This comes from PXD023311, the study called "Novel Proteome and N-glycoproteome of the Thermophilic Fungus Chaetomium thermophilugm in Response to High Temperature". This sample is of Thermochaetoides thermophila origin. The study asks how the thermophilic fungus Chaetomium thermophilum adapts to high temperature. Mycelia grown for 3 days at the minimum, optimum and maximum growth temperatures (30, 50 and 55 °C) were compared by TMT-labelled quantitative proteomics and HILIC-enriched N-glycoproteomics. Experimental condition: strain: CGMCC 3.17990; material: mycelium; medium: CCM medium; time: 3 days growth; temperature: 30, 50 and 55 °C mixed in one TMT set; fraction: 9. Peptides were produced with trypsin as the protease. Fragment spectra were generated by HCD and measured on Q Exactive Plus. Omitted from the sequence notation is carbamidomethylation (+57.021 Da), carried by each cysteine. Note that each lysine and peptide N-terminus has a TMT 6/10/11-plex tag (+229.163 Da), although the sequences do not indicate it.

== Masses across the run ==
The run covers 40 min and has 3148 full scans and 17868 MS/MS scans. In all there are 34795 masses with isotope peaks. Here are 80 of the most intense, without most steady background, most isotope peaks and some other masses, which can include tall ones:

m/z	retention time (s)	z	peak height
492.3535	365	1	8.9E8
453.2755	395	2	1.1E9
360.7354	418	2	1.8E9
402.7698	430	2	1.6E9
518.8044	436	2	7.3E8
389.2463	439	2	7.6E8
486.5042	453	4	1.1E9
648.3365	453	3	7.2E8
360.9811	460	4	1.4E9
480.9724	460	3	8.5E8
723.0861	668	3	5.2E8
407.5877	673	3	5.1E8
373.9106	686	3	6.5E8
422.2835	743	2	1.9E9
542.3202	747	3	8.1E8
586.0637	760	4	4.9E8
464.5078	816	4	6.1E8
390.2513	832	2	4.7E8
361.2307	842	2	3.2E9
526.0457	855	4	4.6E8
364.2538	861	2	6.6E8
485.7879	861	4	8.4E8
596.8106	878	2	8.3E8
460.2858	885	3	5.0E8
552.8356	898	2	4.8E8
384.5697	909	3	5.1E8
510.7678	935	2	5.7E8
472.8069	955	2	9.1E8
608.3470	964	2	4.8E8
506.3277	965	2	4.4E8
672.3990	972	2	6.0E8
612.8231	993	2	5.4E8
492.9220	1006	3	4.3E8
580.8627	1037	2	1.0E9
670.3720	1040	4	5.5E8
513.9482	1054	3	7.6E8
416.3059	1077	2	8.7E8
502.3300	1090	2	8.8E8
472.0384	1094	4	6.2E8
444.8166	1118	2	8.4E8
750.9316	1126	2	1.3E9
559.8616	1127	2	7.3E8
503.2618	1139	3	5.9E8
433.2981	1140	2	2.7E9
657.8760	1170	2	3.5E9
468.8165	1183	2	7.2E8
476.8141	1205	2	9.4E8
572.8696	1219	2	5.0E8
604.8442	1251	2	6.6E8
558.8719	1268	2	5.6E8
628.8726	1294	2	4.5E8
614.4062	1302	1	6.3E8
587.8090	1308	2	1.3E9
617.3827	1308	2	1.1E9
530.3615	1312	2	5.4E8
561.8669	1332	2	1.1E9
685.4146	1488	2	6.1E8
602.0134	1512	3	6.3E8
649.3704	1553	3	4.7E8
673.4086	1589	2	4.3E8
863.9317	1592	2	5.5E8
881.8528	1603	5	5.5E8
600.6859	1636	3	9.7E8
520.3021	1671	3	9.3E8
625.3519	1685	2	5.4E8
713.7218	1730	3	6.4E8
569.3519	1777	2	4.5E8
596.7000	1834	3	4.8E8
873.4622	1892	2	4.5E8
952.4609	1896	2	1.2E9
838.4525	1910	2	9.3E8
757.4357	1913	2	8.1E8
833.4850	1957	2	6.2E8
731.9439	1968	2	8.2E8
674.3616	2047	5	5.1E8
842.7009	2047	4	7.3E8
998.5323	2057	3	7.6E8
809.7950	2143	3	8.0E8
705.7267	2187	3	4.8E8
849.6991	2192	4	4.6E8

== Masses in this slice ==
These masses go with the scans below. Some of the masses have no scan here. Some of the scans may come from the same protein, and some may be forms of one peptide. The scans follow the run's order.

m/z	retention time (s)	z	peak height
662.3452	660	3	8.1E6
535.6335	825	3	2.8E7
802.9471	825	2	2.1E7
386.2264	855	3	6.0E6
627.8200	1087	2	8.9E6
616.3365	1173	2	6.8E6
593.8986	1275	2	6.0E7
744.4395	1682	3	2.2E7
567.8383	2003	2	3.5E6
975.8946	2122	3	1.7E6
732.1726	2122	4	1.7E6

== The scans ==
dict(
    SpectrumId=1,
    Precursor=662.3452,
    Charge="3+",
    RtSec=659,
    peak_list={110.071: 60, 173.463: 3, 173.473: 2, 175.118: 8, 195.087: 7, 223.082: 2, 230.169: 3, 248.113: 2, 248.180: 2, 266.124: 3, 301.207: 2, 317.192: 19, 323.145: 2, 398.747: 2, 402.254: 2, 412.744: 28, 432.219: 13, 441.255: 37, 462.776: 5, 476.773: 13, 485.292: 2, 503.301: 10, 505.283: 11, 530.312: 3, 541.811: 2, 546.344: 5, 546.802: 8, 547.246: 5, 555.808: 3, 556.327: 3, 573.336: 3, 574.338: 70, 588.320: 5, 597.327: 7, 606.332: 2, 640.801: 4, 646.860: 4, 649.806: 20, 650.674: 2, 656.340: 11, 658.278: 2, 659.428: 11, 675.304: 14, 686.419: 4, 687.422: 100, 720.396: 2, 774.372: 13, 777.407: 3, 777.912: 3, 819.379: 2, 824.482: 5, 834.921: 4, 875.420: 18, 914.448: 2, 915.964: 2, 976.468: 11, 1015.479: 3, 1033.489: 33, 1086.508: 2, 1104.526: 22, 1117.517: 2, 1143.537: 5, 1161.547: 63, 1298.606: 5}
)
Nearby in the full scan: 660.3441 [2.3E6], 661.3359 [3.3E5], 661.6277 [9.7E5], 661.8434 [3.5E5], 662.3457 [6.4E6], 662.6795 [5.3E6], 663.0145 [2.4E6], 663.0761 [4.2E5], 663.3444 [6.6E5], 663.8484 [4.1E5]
Labelled peaks: 110.07 (immonium H), 175.12 (y1), 195.09 (internal HG), 230.17 (cleaved tag), 266.12 (internal HGA), 301.21 (b1), 317.19 (y3), 323.15 (internal HGAG), 402.25 (b2), 412.74 (b6^2+), 432.22 (y4), 441.26 (b7^2+), 476.77 (b8^2+), 485.29 (b3-H2O), 503.30 (b3), 505.28 (b9^2+), 546.34 (a4), 546.80 (b10-H2O^2+), 547.25 (y5), 555.81 (b10^2+), 556.33 (b4-H2O), 574.34 (b4), 597.33 (b11-H2O^2+), 606.33 (b11^2+), 640.80 (y13-H2O^2+), 646.86 (b12-H2O^2+), 649.81 (y13^2+), 656.34 (precursor-H2O^3+), 658.28 (y6-NH3), 659.43 (a5), 675.30 (y6), 687.42 (b5), 774.37 (y7), 777.41 (b14^2+), 777.91 (b14^2+ M+1), 824.48 (b6), 834.92 (b15^2+), 875.42 (y8), 976.47 (y9), 1015.48 (y10-H2O), 1033.49 (y10), 1086.51 (y11-H2O), 1104.53 (y11), 1143.54 (y12-H2O), 1161.55 (y12), 1298.61 (y13)
Top candidate: ATTAIHGAGTTVQDDAAR 0.99
Source protein: Uncharacterized protein (CTHT_0007680, G0RYS0, Chaetomium thermophilum)

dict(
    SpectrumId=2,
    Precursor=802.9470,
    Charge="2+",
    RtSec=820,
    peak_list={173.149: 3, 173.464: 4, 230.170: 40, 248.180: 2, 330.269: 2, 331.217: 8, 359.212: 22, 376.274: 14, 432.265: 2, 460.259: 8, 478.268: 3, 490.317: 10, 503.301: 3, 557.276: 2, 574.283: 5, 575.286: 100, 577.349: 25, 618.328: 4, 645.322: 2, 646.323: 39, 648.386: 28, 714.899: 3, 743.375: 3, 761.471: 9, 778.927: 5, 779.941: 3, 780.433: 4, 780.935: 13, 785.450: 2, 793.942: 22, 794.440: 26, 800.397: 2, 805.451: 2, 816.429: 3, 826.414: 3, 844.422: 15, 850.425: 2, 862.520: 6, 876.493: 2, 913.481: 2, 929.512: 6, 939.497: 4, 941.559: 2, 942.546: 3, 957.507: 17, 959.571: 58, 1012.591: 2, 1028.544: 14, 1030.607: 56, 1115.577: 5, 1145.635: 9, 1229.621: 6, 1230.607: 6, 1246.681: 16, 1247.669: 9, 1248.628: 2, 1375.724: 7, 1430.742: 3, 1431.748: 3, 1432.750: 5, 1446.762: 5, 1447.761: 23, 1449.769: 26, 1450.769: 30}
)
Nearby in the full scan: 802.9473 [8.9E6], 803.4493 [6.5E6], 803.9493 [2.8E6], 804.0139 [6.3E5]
Labelled peaks: 230.17 (cleaved tag), 331.22 (a1), 359.21 (b1), 376.27 (y1), 432.27 (a2), 460.26 (b2), 490.32 (y2), 557.28 (b3-H2O), 575.29 (b3), 577.35 (y3), 618.33 (a4), 646.32 (b4), 648.39 (y4), 743.38 (b5), 761.47 (y5), 793.94 (precursor-H2O^2+), 794.44 (precursor-NH3^2+), 816.43 (a6), 826.41 (b6-H2O), 844.42 (b6), 862.52 (y6), 929.51 (a7), 939.50 (b7-H2O), 941.56 (y7-H2O), 942.55 (y7-NH3), 957.51 (b7), 959.57 (y7), 1012.59 (y8-H2O), 1028.54 (b8), 1030.61 (y8), 1115.58 (b9), 1145.64 (y9), 1229.62 (b10), 1246.68 (y10)
Top candidate: ETDAPTIASNK 0.99
Source protein: Crh-like protein (CTHT_0040700, G0SA20, Chaetomium thermophilum)

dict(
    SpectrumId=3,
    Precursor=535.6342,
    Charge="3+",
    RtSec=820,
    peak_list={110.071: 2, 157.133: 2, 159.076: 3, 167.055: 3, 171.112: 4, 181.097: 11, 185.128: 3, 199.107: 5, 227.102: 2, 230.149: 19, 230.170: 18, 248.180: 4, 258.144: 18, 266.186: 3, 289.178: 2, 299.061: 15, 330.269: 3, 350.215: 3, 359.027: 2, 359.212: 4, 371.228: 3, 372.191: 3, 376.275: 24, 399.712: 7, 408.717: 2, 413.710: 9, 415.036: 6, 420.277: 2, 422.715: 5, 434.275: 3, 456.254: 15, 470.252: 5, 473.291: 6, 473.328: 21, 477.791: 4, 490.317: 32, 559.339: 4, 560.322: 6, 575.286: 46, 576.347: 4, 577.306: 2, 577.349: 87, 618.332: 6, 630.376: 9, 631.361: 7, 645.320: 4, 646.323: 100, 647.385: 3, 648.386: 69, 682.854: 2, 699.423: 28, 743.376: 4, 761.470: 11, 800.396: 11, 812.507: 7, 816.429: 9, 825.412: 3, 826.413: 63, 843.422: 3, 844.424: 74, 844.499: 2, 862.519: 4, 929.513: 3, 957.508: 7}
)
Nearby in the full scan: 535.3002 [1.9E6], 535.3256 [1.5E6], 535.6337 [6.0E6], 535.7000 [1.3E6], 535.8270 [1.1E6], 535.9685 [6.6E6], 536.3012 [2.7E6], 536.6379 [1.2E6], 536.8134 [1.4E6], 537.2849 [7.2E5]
Same neutral mass as scan 2, at another charge and at about the same time. The peaks in common include that scan's b6, b7, y1, y2, y3, y4, y5 and y6.
Labelled peaks: 157.13 (internal IA-CO), 159.08 (internal AS), 171.11 (internal PT-CO), 181.10 (internal PT-H2O), 185.13 (internal IA), 199.11 (internal PT), 230.17 (cleaved tag), 289.18 (y3^2+), 359.21 (b1), 376.28 (y1), 473.29 (y2-NH3), 490.32 (y2), 559.34 (y3-H2O), 560.32 (y3-NH3), 575.29 (b3), 577.35 (y3), 618.33 (a4), 630.38 (y4-H2O), 631.36 (y4-NH3), 646.32 (b4), 648.39 (y4), 743.38 (b5), 761.47 (y5), 816.43 (a6), 826.41 (b6-H2O), 844.42 (b6), 844.50 (y6-H2O), 862.52 (y6), 929.51 (a7), 957.51 (b7)
Top candidate: ETDAPTIASNK 0.99
Source protein: Crh-like protein (CTHT_0040700, G0SA20, Chaetomium thermophilum)

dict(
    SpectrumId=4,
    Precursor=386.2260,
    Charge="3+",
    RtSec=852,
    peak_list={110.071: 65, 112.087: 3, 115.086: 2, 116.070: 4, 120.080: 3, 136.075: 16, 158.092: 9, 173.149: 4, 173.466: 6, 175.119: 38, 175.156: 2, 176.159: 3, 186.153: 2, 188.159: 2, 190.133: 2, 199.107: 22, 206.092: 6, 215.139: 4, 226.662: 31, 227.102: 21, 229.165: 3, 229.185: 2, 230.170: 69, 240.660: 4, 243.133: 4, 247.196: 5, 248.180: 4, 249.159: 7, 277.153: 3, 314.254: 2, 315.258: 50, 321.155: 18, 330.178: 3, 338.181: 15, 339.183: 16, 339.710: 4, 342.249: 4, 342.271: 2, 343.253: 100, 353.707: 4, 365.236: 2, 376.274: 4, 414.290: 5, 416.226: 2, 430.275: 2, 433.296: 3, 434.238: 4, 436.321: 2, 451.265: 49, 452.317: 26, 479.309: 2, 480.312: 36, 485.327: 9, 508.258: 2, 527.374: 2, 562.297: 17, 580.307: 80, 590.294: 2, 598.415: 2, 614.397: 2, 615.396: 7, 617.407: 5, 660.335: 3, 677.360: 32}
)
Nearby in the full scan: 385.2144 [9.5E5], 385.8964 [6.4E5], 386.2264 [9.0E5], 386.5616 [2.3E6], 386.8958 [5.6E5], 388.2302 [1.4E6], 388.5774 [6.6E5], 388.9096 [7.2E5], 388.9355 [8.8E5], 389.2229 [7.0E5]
Labelled peaks: 110.07 (immonium H), 112.09 (immonium R-NH3), 136.08 (immonium Y), 158.09 (y1-NH3), 175.12 (y1), 199.11 (internal PE-CO), 215.14 (internal EL-CO), 227.10 (internal PE), 230.17 (cleaved tag), 240.66 (b2^2+), 243.13 (internal EL), 249.16 (internal LY-CO), 277.15 (internal LY), 315.26 (a1), 321.16 (y2-NH3), 330.18 (y5-H2O^2+), 338.18 (y2), 339.18 (y5^2+), 343.25 (b1), 353.71 (b4^2+), 434.24 (y3-NH3), 451.27 (y3), 452.32 (a2), 480.31 (b2), 562.30 (y4-H2O), 580.31 (y4), 660.34 (y5-NH3), 677.36 (y5)
Top candidate: LHPELYR 0.99
Source protein: Fimbrin (CTHT_0045270, G0S9B9, Chaetomium thermophilum)

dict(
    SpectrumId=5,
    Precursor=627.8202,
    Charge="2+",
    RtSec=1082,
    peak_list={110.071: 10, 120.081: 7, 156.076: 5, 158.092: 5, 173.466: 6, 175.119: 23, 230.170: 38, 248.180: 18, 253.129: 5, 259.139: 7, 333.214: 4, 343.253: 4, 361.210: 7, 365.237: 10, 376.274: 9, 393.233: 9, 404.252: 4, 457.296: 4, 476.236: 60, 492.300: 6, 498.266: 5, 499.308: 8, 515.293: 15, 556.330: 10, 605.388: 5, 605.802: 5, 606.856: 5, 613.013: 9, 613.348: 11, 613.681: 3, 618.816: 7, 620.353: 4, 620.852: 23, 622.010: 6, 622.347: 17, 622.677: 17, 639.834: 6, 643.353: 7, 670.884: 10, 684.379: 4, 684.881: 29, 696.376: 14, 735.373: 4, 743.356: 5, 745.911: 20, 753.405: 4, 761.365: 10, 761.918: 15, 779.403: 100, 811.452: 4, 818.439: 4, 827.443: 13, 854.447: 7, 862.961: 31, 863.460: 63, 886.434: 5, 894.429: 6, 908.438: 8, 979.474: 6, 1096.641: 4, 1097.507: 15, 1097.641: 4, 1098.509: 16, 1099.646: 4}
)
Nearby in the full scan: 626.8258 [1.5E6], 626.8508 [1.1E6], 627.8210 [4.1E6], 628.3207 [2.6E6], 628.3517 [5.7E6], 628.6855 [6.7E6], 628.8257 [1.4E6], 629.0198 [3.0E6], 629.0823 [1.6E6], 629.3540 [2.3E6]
Labelled peaks: 120.08 (immonium F), 158.09 (y1-NH3), 175.12 (y1), 230.17 (cleaved tag), 259.14 (y2-NH3), 333.21 (a1), 361.21 (b1), 476.24 (b2), 618.82 (precursor-H2O^2+), 743.36 (b5-H2O), 761.37 (b5), 779.40 (y7), 894.43 (y8), 908.44 (b6), 979.47 (b7)
Top candidate: MDPSTFATR 0.99
Source protein: Putative ABC transporter protein (CTHT_0068740, G0SH54, Chaetomium thermophilum)

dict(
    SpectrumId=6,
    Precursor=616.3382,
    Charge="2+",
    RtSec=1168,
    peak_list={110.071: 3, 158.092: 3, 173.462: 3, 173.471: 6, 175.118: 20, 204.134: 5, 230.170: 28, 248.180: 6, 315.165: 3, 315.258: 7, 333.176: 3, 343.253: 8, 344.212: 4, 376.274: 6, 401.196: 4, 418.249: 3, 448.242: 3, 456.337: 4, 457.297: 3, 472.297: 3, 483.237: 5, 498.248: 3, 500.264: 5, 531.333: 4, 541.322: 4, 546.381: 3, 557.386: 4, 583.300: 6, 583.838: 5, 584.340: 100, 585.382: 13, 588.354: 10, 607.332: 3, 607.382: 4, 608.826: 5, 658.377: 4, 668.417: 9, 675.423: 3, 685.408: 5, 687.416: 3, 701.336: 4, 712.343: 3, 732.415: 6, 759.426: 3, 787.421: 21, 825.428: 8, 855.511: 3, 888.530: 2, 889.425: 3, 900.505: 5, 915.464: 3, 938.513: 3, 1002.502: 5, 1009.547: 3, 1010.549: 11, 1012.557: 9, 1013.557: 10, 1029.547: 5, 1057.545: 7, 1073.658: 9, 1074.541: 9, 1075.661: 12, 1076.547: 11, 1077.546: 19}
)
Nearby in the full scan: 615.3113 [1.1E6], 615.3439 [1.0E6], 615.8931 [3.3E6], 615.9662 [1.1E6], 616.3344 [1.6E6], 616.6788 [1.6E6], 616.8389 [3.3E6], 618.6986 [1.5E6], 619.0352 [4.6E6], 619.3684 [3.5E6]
Labelled peaks: 158.09 (y1-NH3), 175.12 (y1), 230.17 (cleaved tag), 418.25 (b2), 531.33 (b3), 588.35 (b4), 607.33 (precursor-H2O^2+), 685.41 (b5), 701.34 (y6), 915.46 (y8), 1029.55 (a8), 1057.55 (b8)
Top candidate: STLGPWADR 0.65; or ILEM[Oxidation]PPMR 0.15; or other 0.20
Different peptides fit this precursor.
Source protein: Putative FAD binding protein (CTHT_0003860, G0RZR1, Chaetomium thermophilum), if the peptide is right

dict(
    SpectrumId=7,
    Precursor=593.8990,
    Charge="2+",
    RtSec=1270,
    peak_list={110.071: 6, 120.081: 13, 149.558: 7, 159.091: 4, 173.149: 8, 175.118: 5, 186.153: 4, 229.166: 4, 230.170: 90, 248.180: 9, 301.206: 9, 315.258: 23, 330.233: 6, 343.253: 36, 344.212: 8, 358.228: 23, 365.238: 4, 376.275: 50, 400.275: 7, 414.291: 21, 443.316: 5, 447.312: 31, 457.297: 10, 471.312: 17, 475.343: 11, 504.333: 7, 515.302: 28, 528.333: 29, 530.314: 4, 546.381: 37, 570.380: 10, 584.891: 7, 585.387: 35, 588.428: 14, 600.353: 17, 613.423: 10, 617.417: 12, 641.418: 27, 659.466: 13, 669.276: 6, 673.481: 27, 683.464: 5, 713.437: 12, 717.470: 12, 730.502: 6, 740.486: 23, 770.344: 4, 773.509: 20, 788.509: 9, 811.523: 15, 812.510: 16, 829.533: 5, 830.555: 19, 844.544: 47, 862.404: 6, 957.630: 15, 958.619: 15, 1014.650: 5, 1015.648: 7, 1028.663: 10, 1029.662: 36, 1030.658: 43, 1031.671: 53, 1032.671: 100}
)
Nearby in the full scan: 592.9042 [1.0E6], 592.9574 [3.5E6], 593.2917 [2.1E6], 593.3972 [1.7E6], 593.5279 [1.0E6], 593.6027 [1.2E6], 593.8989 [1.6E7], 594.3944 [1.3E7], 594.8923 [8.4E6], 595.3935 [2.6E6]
Labelled peaks: 230.17 (cleaved tag), 315.26 (a1), 330.23 (y4^2+), 343.25 (b1), 376.28 (y1), 414.29 (b2), 447.31 (y2), 528.33 (b3), 546.38 (y3), 584.89 (precursor-H2O^2+), 585.39 (precursor-NH3^2+), 613.42 (a4), 641.42 (b4), 659.47 (y4), 740.49 (b5), 773.51 (y5), 811.52 (b6), 844.54 (y6)
Top candidate: IANIVAK 0.90
Source protein: Putative FAD binding protein (CTHT_0003860, G0RZR1, Chaetomium thermophilum)

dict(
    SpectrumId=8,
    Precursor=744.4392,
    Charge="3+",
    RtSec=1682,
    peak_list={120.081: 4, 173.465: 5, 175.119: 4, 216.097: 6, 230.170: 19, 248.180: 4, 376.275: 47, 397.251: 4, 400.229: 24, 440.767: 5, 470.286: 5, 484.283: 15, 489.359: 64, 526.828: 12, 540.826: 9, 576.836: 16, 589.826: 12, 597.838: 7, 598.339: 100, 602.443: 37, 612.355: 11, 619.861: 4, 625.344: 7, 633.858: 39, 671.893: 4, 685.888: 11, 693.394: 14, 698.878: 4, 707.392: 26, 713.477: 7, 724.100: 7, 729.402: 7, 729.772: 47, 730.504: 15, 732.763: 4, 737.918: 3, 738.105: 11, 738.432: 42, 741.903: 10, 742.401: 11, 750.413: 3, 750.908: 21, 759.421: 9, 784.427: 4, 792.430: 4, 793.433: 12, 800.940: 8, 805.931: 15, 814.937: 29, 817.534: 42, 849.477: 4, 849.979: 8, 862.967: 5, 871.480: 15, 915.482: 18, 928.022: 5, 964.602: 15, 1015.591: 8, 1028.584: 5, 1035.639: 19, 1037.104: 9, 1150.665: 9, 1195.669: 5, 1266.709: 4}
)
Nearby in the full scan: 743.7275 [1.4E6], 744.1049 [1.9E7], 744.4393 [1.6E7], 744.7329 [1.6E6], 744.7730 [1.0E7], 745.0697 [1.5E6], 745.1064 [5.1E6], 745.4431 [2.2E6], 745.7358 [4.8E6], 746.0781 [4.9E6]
Labelled peaks: none
Top candidate: unassigned

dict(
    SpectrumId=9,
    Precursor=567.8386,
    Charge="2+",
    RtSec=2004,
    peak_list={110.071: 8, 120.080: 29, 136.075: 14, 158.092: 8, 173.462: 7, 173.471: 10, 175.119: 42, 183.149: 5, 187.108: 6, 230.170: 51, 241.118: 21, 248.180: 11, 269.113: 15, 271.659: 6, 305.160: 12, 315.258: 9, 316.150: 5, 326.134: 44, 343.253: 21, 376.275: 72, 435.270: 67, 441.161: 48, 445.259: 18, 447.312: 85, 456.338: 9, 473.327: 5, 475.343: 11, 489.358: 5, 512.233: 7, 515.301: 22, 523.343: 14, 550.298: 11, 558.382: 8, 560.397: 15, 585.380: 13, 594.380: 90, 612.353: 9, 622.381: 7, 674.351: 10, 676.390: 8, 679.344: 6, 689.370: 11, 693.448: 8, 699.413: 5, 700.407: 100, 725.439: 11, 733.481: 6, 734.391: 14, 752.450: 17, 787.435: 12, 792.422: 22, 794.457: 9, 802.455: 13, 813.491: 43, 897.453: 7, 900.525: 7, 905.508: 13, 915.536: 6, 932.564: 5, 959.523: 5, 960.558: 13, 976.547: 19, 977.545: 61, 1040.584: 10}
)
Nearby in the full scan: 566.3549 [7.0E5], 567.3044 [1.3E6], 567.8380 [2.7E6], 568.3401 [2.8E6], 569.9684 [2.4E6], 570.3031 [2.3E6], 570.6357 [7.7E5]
Labelled peaks: 120.08 (immonium F), 158.09 (y1-NH3), 175.12 (y1), 230.17 (cleaved tag), 305.16 (y2-NH3), 315.26 (a1), 343.25 (b1), 435.27 (y3), 456.34 (b2), 550.30 (y4), 585.38 (b3), 679.34 (y5), 700.41 (b4), 792.42 (y6), 813.49 (b5), 932.56 (a6), 960.56 (b6)
Top candidate: LIEDLFR 0.99
Source protein: DUF8035 domain-containing protein (CTHT_0044770, G0S970, Chaetomium thermophilum)
Apparently also in the isolation window: GIDPLSLDVLAK, charge 3, m/z 567.02; its peaks: 376.28 (y1), 447.31 (y2), 515.30 (b3), 560.40 (y3), 612.35 (b4), 725.44 (b5), 1040.58 (b8)

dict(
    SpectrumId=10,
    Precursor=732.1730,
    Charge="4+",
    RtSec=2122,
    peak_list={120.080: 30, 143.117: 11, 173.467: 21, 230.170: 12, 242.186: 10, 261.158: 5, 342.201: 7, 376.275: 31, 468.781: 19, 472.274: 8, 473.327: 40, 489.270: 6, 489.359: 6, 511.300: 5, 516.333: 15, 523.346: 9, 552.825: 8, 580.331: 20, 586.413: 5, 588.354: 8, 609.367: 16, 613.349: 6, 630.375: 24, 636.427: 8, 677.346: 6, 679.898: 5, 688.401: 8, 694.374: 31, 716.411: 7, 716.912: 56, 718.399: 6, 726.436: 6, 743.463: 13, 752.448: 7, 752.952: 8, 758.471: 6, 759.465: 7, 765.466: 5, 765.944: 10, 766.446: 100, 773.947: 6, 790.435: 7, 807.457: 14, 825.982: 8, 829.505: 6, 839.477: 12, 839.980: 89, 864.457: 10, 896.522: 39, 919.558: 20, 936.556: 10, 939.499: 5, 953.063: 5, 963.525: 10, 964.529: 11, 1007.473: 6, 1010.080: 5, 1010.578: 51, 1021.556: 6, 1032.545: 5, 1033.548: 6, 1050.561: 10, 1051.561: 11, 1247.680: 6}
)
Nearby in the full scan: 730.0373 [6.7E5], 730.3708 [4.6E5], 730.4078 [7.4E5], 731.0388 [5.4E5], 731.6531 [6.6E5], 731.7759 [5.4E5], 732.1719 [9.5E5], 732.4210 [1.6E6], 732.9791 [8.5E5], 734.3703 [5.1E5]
Labelled peaks: 120.08 (immonium F), 230.17 (cleaved tag), 261.16 (internal FL), 342.20 (internal LLD), 376.28 (y1), 468.78 (b4^2+), 489.27 (internal FLLD), 516.33 (y3-CH4SO), 552.83 (b6^2+), 580.33 (y3), 609.37 (b7^2+), 630.38 (y4-CH4SO), 677.35 (y4-NH3), 688.40 (b9^2+), 694.37 (y4), 716.91 (b10^2+), 743.46 (y5-CH4SO), 766.45 (b11^2+), 790.44 (y5-NH3), 807.46 (y5), 839.98 (b12^2+), 896.52 (b13^2+), 936.56 (b4), 953.06 (b14^2+), 1010.58 (b15^2+), 1021.56 (y7)
Top candidate: SFKDPAIGTGVFLLDVLNGM[Oxidation]K 0.99
Source protein: Fimbrin (CTHT_0045270, G0S9B9, Chaetomium thermophilum)

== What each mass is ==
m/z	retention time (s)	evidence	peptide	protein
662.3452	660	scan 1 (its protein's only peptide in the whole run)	ATTAIHGAGTTVQDDAAR	Uncharacterized protein (G0RYS0) (rests on one peptide)
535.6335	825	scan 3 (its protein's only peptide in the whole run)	ETDAPTIASNK	Crh-like protein (G0SA20) (rests on one peptide)
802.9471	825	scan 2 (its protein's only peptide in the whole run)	ETDAPTIASNK	Crh-like protein (G0SA20) (rests on one peptide)
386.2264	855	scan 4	LHPELYR	Fimbrin (G0S9B9)
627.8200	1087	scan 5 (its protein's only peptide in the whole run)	MDPSTFATR	Putative ABC transporter protein (G0SH54) (rests on one peptide)
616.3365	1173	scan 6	STLGPWADR (uncertain)	Putative FAD binding protein (G0RZR1), if the peptide is right
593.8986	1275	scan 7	IANIVAK	Putative FAD binding protein (G0RZR1)
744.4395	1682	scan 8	unknown	-
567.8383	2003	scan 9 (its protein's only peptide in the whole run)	LIEDLFR	DUF8035 domain-containing protein (G0S970) (rests on one peptide)
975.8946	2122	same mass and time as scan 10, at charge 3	SFKDPAIGTGVFLLDVLNGM[Oxidation]K	Fimbrin (G0S9B9)
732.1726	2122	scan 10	SFKDPAIGTGVFLLDVLNGM[Oxidation]K	Fimbrin (G0S9B9)

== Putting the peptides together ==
- Scans 4 and 10: 2 peptides of Fimbrin (CTHT_0045270, G0S9B9, Chaetomium thermophilum). These scans cover residues 268-274 and 563-583 of its 651 residues.